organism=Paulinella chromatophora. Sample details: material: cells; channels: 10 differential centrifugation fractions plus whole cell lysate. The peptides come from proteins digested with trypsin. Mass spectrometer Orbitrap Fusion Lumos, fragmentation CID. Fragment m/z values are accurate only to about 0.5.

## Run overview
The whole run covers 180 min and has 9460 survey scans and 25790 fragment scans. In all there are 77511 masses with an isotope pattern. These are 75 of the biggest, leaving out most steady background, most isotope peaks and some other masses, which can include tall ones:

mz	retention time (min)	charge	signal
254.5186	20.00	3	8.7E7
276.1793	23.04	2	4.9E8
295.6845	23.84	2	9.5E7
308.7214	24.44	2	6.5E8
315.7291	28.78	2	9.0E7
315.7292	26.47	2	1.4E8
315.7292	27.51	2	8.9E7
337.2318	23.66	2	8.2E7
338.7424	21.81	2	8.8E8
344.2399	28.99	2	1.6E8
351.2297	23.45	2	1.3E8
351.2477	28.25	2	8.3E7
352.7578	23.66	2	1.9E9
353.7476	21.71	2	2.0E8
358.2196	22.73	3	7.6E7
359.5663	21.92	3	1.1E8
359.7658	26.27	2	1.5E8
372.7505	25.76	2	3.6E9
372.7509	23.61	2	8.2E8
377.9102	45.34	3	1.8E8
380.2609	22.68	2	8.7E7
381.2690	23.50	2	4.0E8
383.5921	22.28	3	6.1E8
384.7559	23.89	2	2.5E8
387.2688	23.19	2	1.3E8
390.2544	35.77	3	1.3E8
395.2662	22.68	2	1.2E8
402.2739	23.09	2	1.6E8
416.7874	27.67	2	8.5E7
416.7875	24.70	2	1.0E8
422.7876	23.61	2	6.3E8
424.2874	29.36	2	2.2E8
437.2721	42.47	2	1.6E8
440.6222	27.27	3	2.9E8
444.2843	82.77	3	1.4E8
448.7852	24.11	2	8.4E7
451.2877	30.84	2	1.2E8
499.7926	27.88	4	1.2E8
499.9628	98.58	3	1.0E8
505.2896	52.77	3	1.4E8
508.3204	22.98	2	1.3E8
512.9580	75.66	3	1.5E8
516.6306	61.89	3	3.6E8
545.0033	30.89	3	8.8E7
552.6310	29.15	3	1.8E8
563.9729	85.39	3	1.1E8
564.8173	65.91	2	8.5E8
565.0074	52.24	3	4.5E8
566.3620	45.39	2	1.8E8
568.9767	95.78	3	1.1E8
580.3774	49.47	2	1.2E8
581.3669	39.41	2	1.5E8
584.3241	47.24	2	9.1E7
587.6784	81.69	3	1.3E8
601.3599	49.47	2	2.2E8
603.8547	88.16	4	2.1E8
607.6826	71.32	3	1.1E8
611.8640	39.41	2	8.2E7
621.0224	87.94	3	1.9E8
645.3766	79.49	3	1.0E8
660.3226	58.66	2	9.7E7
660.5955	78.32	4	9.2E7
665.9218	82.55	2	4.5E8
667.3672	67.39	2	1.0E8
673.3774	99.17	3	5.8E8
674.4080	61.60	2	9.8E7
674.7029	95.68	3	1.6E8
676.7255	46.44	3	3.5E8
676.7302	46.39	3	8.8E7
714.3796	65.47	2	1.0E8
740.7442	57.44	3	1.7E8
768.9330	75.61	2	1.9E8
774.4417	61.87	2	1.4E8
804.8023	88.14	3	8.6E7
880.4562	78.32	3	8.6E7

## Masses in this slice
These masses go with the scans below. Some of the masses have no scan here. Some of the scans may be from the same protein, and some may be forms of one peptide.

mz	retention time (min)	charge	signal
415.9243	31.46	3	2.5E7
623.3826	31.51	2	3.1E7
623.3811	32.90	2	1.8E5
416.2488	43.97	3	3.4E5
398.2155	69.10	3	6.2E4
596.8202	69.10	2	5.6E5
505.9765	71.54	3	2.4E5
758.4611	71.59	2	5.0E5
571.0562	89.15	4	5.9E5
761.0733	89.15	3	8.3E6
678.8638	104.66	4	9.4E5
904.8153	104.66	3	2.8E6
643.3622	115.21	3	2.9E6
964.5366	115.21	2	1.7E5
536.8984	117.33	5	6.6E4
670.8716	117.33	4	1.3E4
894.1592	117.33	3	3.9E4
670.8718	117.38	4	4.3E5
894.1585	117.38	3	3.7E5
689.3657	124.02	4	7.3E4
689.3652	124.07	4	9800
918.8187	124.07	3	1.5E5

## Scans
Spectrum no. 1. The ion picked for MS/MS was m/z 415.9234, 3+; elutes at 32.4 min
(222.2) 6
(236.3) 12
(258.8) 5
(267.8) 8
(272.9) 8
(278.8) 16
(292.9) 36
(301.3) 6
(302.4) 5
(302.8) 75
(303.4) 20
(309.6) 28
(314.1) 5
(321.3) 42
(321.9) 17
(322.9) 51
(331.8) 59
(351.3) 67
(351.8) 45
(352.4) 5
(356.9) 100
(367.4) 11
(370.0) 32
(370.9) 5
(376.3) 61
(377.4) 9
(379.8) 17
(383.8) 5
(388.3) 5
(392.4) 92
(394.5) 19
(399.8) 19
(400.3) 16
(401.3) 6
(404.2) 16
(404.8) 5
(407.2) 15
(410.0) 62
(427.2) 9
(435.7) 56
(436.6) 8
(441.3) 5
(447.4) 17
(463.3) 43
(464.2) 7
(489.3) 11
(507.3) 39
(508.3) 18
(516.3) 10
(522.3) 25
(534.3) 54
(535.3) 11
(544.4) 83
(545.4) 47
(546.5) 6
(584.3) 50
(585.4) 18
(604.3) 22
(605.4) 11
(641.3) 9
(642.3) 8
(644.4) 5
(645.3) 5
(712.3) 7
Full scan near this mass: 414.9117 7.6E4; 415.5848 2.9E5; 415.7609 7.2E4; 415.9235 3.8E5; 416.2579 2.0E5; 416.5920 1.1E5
Interpretation: [TMT6plex]-GSPIQASK[TMT6plex], probability 99%
Source protein: Carboxysome shell protein (PCC_0910, A6YIN1, Paulinella chromatophora)
Annotation:
267.8  y3 2+
292.9  b4 2+
331.8  y4 2+
356.9  b5 2+
376.3  y1
377.4  y1 13C
388.3  y5 2+
392.4  b6 2+
410.0  parent-H2O 3+
435.7  b7 2+
463.3  y2
464.2  y2 13C
516.3  y3-H2O
534.3  y3
535.3  y3 13C
584.3  b4
585.4  b4 13C
712.3  b5

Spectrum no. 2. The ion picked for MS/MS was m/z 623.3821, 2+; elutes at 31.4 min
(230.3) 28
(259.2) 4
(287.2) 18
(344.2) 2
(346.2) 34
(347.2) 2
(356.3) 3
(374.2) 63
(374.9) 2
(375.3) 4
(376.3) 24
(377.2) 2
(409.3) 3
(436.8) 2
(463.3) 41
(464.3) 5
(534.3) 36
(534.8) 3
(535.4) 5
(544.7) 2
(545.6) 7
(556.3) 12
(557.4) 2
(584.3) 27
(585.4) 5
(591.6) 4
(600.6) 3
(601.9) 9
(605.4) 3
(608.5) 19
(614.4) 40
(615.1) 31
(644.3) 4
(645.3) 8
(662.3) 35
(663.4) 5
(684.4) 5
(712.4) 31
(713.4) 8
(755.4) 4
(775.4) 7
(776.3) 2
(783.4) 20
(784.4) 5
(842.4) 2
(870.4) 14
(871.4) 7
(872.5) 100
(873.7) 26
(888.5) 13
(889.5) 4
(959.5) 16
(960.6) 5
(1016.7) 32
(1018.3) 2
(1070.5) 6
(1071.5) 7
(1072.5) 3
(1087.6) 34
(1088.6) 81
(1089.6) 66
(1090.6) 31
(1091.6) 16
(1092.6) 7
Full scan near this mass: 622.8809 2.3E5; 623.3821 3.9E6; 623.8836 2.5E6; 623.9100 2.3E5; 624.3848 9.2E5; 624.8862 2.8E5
Same neutral mass as scan 1, in a different charge state. Recurring here: that scan's b4, b5, y1, y2 and y3.
Interpretation: [TMT6plex]-GSPIQASK[TMT6plex], probability 99%
Source protein: Carboxysome shell protein (PCC_0910, A6YIN1, Paulinella chromatophora)
Annotation:
259.2  a1
287.2  b1
346.2  a2
356.3  b2-H2O
374.2  b2
376.3  y1
377.2  y1 13C
436.8  y6 2+
463.3  y2
464.3  y2 13C
534.3  y3
556.3  a4
584.3  b4
585.4  b4 13C
614.4  parent-H2O 2+
644.3  y4-H2O
645.3  y4-NH3
662.3  y4
663.4  y4 13C
684.4  a5
712.4  b5
713.4  b5 13C
755.4  a6
775.4  y5
776.3  y5 13C
783.4  b6
784.4  b6 13C
842.4  a7
870.4  b7
871.4  b7 13C
872.5  y6
873.7  y6 13C
959.5  y7
960.6  y7 13C

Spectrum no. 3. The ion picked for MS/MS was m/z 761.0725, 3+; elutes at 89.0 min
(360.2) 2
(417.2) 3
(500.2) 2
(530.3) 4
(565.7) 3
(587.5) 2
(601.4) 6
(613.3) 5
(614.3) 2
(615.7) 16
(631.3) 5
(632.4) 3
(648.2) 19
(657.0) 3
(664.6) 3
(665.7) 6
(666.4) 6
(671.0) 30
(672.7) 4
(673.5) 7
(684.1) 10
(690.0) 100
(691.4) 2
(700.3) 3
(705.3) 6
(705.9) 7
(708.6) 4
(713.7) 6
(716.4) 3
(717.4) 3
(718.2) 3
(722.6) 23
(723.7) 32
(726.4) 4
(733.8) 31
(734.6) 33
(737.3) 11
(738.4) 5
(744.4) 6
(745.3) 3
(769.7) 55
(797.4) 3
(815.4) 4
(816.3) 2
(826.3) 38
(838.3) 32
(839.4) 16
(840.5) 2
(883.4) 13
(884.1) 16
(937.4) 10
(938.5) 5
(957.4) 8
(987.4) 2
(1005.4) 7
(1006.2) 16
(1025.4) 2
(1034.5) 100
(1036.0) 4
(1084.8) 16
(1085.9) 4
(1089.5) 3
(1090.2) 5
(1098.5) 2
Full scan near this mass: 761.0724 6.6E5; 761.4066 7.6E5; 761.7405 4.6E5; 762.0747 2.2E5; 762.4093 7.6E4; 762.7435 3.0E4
Interpretation: ITGPFDIAGDK[TMT6plex]VTGTEQFR, probability 99%
Source protein: Carboxysome shell protein (PCC_0910, A6YIN1, Paulinella chromatophora)
Annotation:
613.3  b6-H2O
614.3  b6-H2O 13C
631.3  b6
648.2  y9 2+
671.0  y16 3+
690.0  y17 3+
722.6  b12 2+
723.7  y18 3+
726.4  b7-H2O
733.8  y11 2+
737.3  y6
738.4  y6 13C
744.4  b7
745.3  b7 13C
769.7  y12 2+
797.4  b8-H2O
815.4  b8
816.3  b8 13C
826.3  y13 2+
838.3  y7
839.4  y7 13C
883.4  y14 2+
937.4  y8
938.5  y8 13C
957.4  y15 2+
987.4  b10
1005.4  y16 2+
1034.5  y17 2+
1084.8  y18 2+

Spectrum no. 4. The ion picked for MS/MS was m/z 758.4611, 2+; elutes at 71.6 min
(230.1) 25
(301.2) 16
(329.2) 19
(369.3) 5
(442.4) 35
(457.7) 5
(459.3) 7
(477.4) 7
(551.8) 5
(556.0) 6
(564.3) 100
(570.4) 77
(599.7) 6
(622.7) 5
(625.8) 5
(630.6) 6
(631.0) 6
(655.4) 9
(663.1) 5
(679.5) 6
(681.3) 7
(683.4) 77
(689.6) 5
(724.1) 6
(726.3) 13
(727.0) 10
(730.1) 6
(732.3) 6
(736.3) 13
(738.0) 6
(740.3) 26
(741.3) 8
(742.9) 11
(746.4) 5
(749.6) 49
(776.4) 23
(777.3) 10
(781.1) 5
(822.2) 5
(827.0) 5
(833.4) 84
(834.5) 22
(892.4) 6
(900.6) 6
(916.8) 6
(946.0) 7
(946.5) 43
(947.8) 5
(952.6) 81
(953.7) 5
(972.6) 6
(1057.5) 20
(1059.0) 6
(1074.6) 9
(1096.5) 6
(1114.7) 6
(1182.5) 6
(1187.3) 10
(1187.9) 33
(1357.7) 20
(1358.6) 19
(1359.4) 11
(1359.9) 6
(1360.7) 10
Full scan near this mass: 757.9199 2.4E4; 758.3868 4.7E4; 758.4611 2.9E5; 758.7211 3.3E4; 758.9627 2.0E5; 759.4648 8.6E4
Interpretation: [TMT6plex]-VLQIGPDSTK[TMT6plex], probability 99%
Source protein: ATPase (PCC_0669, B1X569, Paulinella chromatophora)
Annotation:
301.2  a1
329.2  b1
442.4  b2
459.3  y2-H2O
477.4  y2
564.3  y3
570.4  b3
655.4  a4
683.4  b4
740.3  b5
741.3  b5 13C
749.6  parent-H2O 2+
776.4  y5
777.3  y5 13C
833.4  y6
834.5  y6 13C
946.5  y7
952.6  b7
953.7  b7 13C
1057.5  y8-NH3
1074.6  y8
1187.9  y9

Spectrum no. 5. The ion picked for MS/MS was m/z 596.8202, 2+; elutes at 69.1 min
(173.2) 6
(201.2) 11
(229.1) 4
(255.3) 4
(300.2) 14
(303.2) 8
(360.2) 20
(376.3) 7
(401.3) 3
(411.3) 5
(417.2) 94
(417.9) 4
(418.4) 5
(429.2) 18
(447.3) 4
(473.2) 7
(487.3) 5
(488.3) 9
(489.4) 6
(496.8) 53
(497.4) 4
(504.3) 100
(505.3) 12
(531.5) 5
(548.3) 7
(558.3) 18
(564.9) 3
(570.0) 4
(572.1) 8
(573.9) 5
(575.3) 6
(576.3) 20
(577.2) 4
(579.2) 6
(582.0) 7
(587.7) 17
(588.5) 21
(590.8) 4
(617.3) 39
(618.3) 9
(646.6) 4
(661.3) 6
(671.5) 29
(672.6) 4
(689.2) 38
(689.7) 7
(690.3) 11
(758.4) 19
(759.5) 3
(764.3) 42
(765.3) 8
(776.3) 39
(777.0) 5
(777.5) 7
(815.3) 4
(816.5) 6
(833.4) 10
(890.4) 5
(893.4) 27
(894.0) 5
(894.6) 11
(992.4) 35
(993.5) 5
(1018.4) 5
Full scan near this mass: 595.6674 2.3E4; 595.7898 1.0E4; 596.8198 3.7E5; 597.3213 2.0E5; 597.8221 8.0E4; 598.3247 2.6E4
Interpretation: SIVEFLSGGQR, probability 99%
Source protein: Allophycocyanin alpha-B chain (apcD, B1X3H6, Paulinella chromatophora)
Annotation:
173.2  a2
201.2  b2
300.2  b3
303.2  y2
360.2  y3
401.3  a4
411.3  b4-H2O
417.2  y4
429.2  b4
447.3  y8 2+
487.3  y5-NH3
496.8  y9 2+
504.3  y5
505.3  y5 13C
548.3  a5
558.3  b5-H2O
576.3  b5
577.2  b5 13C
587.7  parent-H2O 2+
617.3  y6
618.3  y6 13C
689.2  b6
758.4  b7-H2O
759.5  b7-H2O 13C
764.3  y7
765.3  y7 13C
776.3  b7
815.3  b8-H2O
833.4  b8
890.4  b9
893.4  y8
992.4  y9
993.5  y9 13C
1018.4  b10

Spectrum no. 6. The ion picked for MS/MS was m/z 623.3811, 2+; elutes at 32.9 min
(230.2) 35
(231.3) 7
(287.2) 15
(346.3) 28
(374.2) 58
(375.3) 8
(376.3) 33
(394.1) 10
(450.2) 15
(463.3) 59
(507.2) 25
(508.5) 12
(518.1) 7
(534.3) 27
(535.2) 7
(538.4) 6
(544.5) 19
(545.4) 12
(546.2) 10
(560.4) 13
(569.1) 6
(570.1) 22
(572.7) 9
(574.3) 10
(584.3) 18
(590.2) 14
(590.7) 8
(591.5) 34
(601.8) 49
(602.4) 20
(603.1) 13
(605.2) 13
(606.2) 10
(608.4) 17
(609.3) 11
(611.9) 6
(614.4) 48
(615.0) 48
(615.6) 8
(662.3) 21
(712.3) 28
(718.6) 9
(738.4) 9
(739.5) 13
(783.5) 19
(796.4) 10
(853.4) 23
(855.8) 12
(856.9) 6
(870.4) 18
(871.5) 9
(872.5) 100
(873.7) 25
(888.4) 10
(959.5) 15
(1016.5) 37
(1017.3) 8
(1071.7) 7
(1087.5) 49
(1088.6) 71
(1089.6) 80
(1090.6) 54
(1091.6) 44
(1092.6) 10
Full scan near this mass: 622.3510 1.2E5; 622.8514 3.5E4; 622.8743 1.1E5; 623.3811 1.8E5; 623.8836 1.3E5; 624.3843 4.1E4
Same neutral mass as scan 1, at another charge and at about the same time. Shared peaks include scan 1's b4, b5, y1, y2 and y3.
Interpretation: [TMT6plex]-GSPIQASK[TMT6plex], probability 99%
Source protein: Carboxysome shell protein (PCC_0910, A6YIN1, Paulinella chromatophora)
Annotation:
287.2  b1
346.3  a2
374.2  b2
375.3  b2 13C
376.3  y1
463.3  y2
534.3  y3
535.2  y3 13C
584.3  b4
614.4  parent-H2O 2+
662.3  y4
712.3  b5
783.5  b6
853.4  b7-NH3
870.4  b7
871.5  b7 13C
872.5  y6
873.7  y6 13C
959.5  y7

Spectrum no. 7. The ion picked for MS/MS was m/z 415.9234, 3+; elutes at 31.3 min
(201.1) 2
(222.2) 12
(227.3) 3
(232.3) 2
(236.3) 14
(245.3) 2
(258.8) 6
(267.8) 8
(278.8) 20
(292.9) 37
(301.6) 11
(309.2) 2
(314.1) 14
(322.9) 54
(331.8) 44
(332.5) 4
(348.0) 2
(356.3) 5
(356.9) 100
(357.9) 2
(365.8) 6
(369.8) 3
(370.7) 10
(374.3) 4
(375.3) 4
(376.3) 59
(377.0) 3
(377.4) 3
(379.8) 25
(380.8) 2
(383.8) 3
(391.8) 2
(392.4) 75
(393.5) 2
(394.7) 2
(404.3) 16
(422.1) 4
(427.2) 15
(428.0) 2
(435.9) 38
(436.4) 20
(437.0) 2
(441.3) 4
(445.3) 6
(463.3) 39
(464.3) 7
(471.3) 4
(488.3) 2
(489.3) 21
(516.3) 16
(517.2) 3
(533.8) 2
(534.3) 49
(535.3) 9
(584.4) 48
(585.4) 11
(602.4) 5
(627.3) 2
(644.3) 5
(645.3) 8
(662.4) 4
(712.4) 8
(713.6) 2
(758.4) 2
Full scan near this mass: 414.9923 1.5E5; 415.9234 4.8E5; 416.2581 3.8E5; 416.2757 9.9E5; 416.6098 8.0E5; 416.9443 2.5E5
The same precursor as scan 1. Shared peaks include scan 1's b5 2+, b6 2+, b7 2+, y1, y2, y3, y3 2+ and y4 2+.
Interpretation: [TMT6plex]-GSPIQASK[TMT6plex], probability 99%
Source protein: Carboxysome shell protein (PCC_0910, A6YIN1, Paulinella chromatophora)
Annotation:
236.3  b3 2+
267.8  y3 2+
292.9  b4 2+
331.8  y4 2+
356.3  b2-H2O
356.9  b5 2+
374.3  b2
376.3  y1
392.4  b6 2+
435.9  b7 2+
445.3  y2-H2O
463.3  y2
464.3  y2 13C
471.3  b3
516.3  y3-H2O
517.2  y3-H2O 13C
534.3  y3
535.3  y3 13C
584.4  b4
585.4  b4 13C
662.4  y4
712.4  b5

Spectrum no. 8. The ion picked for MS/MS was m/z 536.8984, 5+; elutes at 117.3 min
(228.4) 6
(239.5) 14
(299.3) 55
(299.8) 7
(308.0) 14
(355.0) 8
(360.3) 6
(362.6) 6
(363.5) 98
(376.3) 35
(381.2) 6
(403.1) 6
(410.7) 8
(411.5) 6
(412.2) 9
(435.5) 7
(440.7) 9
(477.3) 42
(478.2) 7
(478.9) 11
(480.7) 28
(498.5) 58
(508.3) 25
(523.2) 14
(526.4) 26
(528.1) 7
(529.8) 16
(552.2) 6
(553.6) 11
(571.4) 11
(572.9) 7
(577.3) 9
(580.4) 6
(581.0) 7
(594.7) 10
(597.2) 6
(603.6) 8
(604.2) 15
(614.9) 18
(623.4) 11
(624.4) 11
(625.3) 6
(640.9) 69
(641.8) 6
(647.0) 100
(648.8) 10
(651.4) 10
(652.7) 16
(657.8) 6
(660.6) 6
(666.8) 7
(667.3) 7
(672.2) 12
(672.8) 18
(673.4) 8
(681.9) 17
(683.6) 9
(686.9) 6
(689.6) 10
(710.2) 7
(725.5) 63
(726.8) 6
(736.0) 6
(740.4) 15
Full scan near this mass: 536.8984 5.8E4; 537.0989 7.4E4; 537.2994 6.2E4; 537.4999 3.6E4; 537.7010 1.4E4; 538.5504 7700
Interpretation: [TMT6plex]-GPNVQPPDATIDSPPLDLFTK[TMT6plex], probability 85%; other, probability 15%
Source protein: Photosystem I reaction center subunit XI (psaL, B1X4X5, Paulinella chromatophora)
Annotation:
363.5  b5 2+
376.3  y1
477.3  y2
478.2  y2 13C
498.5  b3
597.2  b4
604.2  b10 2+
624.4  y3
625.3  y3 13C
660.6  b11 2+
681.9  y10 2+
725.5  b5

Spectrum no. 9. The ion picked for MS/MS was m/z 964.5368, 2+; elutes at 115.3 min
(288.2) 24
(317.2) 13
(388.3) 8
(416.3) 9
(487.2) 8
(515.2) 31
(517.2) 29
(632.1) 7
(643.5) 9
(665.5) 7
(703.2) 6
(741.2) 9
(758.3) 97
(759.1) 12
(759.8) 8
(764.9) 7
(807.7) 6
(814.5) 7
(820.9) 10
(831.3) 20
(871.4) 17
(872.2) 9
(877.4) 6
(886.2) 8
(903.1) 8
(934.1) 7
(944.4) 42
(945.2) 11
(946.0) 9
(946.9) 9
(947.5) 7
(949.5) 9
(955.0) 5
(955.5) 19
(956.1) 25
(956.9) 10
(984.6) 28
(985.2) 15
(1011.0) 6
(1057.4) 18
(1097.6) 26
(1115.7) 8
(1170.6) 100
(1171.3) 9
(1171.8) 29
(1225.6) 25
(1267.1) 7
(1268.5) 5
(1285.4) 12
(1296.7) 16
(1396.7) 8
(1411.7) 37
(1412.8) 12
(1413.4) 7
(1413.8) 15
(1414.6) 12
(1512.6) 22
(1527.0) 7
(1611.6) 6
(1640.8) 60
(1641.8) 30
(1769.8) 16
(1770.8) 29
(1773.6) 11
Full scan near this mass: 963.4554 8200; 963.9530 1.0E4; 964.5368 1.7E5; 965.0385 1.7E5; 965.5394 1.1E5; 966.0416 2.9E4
Interpretation: [TMT6plex]-SVVQDLILQADNDLR, probability 99%
Source protein: Allophycocyanin alpha-B chain (apcD, B1X3H6, Paulinella chromatophora)
Annotation:
288.2  y2
317.2  b1
388.3  a2
416.3  b2 or y7 2+
487.2  a3
515.2  b3
517.2  y4
643.5  y11 2+ or b4
703.2  y6
741.2  b5-NH3
758.3  b5
759.1  b5 13C
831.3  y7
871.4  b6
944.4  y8
955.5  parent-H2O 2+
984.6  b7
1057.4  y9
1097.6  b8
1170.6  y10
1225.6  b9
1268.5  y11-NH3
1296.7  b10
1396.7  y12-NH3
1411.7  b11
1412.8  b11 13C
1413.8  y12
1640.8  b13
1641.8  b13 13C

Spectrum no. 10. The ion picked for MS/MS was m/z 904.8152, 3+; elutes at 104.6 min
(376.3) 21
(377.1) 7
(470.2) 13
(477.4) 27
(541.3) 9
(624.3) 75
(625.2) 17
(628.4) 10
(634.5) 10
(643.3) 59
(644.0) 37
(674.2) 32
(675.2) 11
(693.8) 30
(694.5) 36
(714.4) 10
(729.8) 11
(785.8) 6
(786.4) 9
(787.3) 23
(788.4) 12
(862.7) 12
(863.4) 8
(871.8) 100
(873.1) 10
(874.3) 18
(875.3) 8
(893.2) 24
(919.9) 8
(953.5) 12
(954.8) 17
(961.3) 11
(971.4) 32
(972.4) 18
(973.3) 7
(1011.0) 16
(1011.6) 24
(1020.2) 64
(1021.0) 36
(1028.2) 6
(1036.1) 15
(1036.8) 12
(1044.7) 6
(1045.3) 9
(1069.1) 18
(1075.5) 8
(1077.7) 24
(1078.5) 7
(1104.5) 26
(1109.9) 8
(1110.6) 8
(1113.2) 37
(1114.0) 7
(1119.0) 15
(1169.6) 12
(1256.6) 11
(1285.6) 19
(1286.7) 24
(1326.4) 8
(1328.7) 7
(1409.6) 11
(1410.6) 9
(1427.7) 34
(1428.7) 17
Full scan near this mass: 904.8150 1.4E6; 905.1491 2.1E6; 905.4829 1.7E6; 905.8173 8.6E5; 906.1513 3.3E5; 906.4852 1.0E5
Interpretation: TVTSVADPTVGNLATPINSSYFTK[TMT6plex], probability 99%
Source protein: Photosystem I reaction center subunit XI (psaL, B1X4X5, Paulinella chromatophora)
Annotation:
376.3  y1
470.2  b5-H2O
477.4  y2
541.3  b6-H2O
624.3  y3
625.2  y3 13C
628.4  b13 2+
643.3  y9 2+
674.2  b7
675.2  b7 13C
693.8  y10 2+
714.4  b15 2+
786.4  y12 2+
787.3  y4
788.4  y4 13C
871.8  y14 2+
874.3  y5
875.3  y5 13C
919.9  b19 2+
953.5  b10-H2O
961.3  y6
971.4  b10 or y16 2+
1011.0  y17-H2O 2+
1020.2  y17 2+
1036.1  b21-H2O 2+
1045.3  b21 2+
1075.5  y7
1077.7  y18 2+
1113.2  y19 2+
1119.0  b22 2+
1256.6  y22 2+
1285.6  y9
1409.6  b15-H2O
1410.6  b15-H2O 13C
1427.7  b15
1428.7  b15 13C

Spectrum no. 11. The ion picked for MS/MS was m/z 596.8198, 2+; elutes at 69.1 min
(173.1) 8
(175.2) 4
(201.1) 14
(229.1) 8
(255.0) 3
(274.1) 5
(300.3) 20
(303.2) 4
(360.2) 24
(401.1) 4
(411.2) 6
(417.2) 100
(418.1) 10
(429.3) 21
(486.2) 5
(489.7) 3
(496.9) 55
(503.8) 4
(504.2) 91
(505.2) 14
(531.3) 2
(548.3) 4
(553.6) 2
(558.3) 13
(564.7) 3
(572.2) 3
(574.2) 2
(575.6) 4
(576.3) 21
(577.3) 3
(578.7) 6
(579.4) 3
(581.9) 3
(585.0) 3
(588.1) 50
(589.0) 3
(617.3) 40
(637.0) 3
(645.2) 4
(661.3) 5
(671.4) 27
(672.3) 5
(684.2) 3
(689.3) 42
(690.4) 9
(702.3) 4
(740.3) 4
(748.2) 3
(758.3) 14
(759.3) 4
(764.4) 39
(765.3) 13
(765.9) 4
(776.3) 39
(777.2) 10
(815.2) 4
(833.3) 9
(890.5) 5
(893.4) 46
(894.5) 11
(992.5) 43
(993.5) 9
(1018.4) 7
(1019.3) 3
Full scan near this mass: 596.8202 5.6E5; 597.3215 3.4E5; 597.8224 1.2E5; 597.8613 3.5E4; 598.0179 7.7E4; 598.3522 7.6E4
The same precursor as scan 5 and at about the same time. The peaks in common include that scan's y3, y4, y5, y6, y7, y8, y9 and y9 2+.
Interpretation: SIVEFLSGGQR, probability 99%
Source protein: Allophycocyanin alpha-B chain (apcD, B1X3H6, Paulinella chromatophora)
Annotation:
173.1  a2
175.2  y1
201.1  b2
300.3  b3
303.2  y2
360.2  y3
401.1  a4
411.2  b4-H2O
417.2  y4
418.1  y4 13C
429.3  b4
486.2  y5-H2O
496.9  y9 2+
504.2  y5
505.2  y5 13C
558.3  b5-H2O
576.3  b5
577.3  b5 13C
588.1  parent-H2O 2+
617.3  y6
661.3  a6
671.4  b6-H2O
672.3  b6-H2O 13C
689.3  b6
690.4  b6 13C
758.3  b7-H2O
759.3  b7-H2O 13C
764.4  y7
765.3  y7 13C
776.3  b7
777.2  b7 13C
833.3  b8
890.5  b9
893.4  y8
894.5  y8 13C
992.5  y9
993.5  y9 13C
1018.4  b10
1019.3  b10 13C

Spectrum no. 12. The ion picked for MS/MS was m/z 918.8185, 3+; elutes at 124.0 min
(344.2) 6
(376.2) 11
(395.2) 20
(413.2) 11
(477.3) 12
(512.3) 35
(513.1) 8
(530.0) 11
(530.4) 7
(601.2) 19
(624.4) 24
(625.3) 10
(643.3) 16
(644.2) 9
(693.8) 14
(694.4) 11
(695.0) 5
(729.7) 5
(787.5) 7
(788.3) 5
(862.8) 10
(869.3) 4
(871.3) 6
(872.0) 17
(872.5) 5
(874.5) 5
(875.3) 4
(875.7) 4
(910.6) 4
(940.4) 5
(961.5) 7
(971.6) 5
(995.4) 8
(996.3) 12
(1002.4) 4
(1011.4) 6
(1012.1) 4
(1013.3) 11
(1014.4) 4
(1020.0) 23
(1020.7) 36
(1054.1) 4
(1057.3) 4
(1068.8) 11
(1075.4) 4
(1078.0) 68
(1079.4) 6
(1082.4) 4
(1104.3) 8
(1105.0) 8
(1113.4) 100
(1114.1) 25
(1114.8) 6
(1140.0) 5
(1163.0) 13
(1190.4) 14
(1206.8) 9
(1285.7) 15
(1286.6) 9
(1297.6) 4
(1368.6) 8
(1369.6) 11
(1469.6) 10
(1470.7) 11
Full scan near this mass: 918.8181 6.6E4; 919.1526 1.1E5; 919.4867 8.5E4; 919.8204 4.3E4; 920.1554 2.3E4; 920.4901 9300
Relative to scan 10, the neutral mass is about 42.01 Da heavier. Shared peaks include scan 10's y7, y9, y9 2+, y10 2+, y14 2+, y17 2+, y18 2+ and y19 2+. Moved by the same mass: scan 10's b15 to 1469.6.
Interpretation: [Acetyl]-TVTSVADPTVGNLATPINSSYFTK[TMT6plex], probability 99%
Source protein: Photosystem I reaction center subunit XI (psaL, B1X4X5, Paulinella chromatophora)
Annotation:
344.2  b3
376.2  y1
413.2  b4-H2O
477.3  y2
512.3  b5-H2O
513.1  b5-H2O 13C
530.0  b5
601.2  b6
624.4  y3
625.3  y3 13C
643.3  y9 2+
693.8  y10 2+
787.5  y4
872.0  y14 2+
874.5  y5
961.5  y6
971.6  y16 2+
995.4  b10-H2O
1013.3  b10
1014.4  b10 13C
1020.0  y17 2+
1075.4  y7
1078.0  y18 2+
1113.4  y19 2+
1163.0  y20 2+
1190.4  b23 2+
1285.7  y9
1286.6  y9 13C
1297.6  b13
1369.6  y10-NH3
1469.6  b15
1470.7  b15 13C

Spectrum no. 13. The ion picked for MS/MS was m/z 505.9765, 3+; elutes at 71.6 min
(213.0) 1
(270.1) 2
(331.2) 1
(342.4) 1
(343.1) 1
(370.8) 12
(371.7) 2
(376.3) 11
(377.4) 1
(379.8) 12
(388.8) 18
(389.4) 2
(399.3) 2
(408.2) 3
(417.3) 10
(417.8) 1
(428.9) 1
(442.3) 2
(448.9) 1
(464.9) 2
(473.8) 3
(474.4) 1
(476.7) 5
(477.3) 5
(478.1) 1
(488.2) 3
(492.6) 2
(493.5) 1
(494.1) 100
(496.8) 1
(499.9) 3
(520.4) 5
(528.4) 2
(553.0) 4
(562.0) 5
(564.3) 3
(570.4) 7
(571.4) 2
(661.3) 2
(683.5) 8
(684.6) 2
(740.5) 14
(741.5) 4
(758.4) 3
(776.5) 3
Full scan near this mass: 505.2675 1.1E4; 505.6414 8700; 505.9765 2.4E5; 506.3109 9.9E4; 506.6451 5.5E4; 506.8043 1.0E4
Same neutral mass as scan 4, in a different charge state and at about the same time. Shared peaks include that scan's b3, b4, b5, y2, y3 and y5.
Interpretation: [TMT6plex]-VLQIGPDSTK[TMT6plex], probability 99%
Source protein: ATPase (PCC_0669, B1X569, Paulinella chromatophora)
Annotation:
370.8  b5 2+
376.3  y1
377.4  y1 13C
379.8  y5-H2O 2+
388.8  y5 2+
408.2  y6-H2O 2+
417.3  y6 2+
473.8  y7 2+
476.7  b7 2+
477.3  y2
478.1  y2 13C
520.4  b8 2+
562.0  b9-H2O 2+
564.3  y3
570.4  b3
571.4  b3 13C
683.5  b4
684.6  b4 13C
740.5  b5
741.5  b5 13C
776.5  y5

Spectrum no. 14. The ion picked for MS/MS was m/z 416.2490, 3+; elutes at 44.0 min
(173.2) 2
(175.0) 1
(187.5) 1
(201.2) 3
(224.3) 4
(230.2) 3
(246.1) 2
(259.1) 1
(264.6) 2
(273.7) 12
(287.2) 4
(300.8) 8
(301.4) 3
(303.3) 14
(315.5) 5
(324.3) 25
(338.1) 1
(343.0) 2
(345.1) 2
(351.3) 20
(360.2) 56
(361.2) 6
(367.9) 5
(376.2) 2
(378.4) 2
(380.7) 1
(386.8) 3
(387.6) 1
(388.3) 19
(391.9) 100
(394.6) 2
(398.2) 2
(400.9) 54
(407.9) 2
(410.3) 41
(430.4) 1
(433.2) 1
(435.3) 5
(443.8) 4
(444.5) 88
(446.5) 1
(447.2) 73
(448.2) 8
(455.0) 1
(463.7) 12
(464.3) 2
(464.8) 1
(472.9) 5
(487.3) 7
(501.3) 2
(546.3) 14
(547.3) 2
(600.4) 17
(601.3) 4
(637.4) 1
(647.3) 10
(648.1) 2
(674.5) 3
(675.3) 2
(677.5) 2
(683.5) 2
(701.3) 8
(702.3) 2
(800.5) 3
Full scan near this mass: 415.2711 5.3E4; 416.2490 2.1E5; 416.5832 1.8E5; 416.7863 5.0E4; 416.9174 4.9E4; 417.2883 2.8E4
Interpretation: [TMT6plex]-GSLITVSGGAR, probability 99%
Source protein: Carboxysome shell protein (PCC_0910, A6YIN1, Paulinella chromatophora)
Annotation:
224.3  y5 2+
273.7  y6 2+
287.2  b1
300.8  b4 2+
303.3  y3
324.3  y7 2+
351.3  b5 2+
360.2  y4
361.2  y4 13C
391.9  b6-H2O 2+
400.9  b6 2+
410.3  parent-H2O 3+
435.3  b7-H2O 2+
444.5  b7 2+
447.2  y5
448.2  y5 13C
463.7  b8-H2O 2+
472.9  b8 2+
487.3  b3
501.3  b9 2+
546.3  y6
547.3  y6 13C
600.4  b4
601.3  b4 13C
647.3  y7
648.1  y7 13C
701.3  b5
702.3  b5 13C
800.5  b6

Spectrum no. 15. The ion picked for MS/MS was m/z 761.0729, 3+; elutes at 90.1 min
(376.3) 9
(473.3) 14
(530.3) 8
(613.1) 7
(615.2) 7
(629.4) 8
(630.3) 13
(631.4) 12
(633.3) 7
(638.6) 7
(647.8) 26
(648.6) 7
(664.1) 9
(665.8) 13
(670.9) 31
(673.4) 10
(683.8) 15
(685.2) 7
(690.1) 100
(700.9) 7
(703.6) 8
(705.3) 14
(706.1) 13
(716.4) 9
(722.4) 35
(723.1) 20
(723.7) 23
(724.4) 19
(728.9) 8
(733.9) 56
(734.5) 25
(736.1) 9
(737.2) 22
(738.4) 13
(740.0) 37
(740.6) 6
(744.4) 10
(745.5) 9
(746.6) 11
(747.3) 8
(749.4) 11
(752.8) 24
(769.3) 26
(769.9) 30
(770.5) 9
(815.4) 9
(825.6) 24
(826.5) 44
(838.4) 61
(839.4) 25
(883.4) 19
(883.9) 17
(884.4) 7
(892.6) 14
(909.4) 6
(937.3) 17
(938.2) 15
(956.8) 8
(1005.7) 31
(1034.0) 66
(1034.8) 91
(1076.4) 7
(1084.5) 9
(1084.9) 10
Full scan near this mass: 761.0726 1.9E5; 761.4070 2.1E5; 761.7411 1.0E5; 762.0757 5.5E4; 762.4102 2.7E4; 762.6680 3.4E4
Same precursor as scan 3. The peaks in common include that scan's y9 2+, y11 2+, y12 2+, y14 2+, y16 2+, y16 3+, y17 2+ and y18 2+.
Interpretation: ITGPFDIAGDK[TMT6plex]VTGTEQFR, probability 99%
Source protein: Carboxysome shell protein (PCC_0910, A6YIN1, Paulinella chromatophora)
Annotation:
613.1  b6-H2O
647.8  y9 2+
670.9  y16 3+
705.3  y10 2+
722.4  b12 2+
733.9  y11 2+
737.2  y6
744.4  b7
769.9  y12 2+
815.4  b8
838.4  y7
839.4  y7 13C
883.4  y14 2+
937.3  y8
956.8  y15 2+
1005.7  y16 2+
1034.0  y17 2+
1084.9  y18 2+

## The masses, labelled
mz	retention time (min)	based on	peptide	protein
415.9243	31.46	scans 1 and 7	[TMT6plex]-GSPIQASK[TMT6plex]	Carboxysome shell protein (A6YIN1)
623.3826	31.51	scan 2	[TMT6plex]-GSPIQASK[TMT6plex]	Carboxysome shell protein (A6YIN1)
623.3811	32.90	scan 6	[TMT6plex]-GSPIQASK[TMT6plex]	Carboxysome shell protein (A6YIN1)
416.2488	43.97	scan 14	[TMT6plex]-GSLITVSGGAR	Carboxysome shell protein (A6YIN1)
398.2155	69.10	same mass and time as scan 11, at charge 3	SIVEFLSGGQR	apcD
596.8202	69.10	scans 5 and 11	SIVEFLSGGQR	apcD
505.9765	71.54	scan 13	[TMT6plex]-VLQIGPDSTK[TMT6plex]	ATPase (B1X569)
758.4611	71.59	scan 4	[TMT6plex]-VLQIGPDSTK[TMT6plex]	ATPase (B1X569)
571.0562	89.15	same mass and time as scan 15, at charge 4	ITGPFDIAGDK[TMT6plex]VTGTEQFR	Carboxysome shell protein (A6YIN1)
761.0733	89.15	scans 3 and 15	ITGPFDIAGDK[TMT6plex]VTGTEQFR	Carboxysome shell protein (A6YIN1)
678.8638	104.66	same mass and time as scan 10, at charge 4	TVTSVADPTVGNLATPINSSYFTK[TMT6plex]	psaL
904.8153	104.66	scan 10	TVTSVADPTVGNLATPINSSYFTK[TMT6plex]	psaL
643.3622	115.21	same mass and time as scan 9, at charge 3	[TMT6plex]-SVVQDLILQADNDLR	apcD
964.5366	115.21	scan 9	[TMT6plex]-SVVQDLILQADNDLR	apcD
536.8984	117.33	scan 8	[TMT6plex]-GPNVQPPDATIDSPPLDLFTK[TMT6plex]	psaL
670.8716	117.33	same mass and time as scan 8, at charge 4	[TMT6plex]-GPNVQPPDATIDSPPLDLFTK[TMT6plex]	psaL
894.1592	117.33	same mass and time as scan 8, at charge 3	[TMT6plex]-GPNVQPPDATIDSPPLDLFTK[TMT6plex]	psaL
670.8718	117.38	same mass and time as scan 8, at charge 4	[TMT6plex]-GPNVQPPDATIDSPPLDLFTK[TMT6plex]	psaL
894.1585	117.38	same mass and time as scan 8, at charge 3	[TMT6plex]-GPNVQPPDATIDSPPLDLFTK[TMT6plex]	psaL
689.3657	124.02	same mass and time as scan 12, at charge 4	[Acetyl]-TVTSVADPTVGNLATPINSSYFTK[TMT6plex]	psaL
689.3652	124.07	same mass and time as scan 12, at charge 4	[Acetyl]-TVTSVADPTVGNLATPINSSYFTK[TMT6plex]	psaL
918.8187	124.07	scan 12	[Acetyl]-TVTSVADPTVGNLATPINSSYFTK[TMT6plex]	psaL

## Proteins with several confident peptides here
- Scans 1, 2, 3, 6, 7, 14 and 15: 3 peptides of Carboxysome shell protein (PCC_0910, A6YIN1, Paulinella chromatophora). These scans cover residues 661-679, 693-700 and 781-791 of its 792 residues.
- Scans 5, 9 and 11: 2 peptides of Allophycocyanin alpha-B chain (apcD, B1X3H6, Paulinella chromatophora). These scans cover residues 2-16 and 25-35 of its 164 residues.
- Scans 8, 10 and 12: 2 peptides of Photosystem I reaction center subunit XI (psaL, B1X4X5, Paulinella chromatophora). These scans cover residues 2-25 and 99-119 of its 163 residues.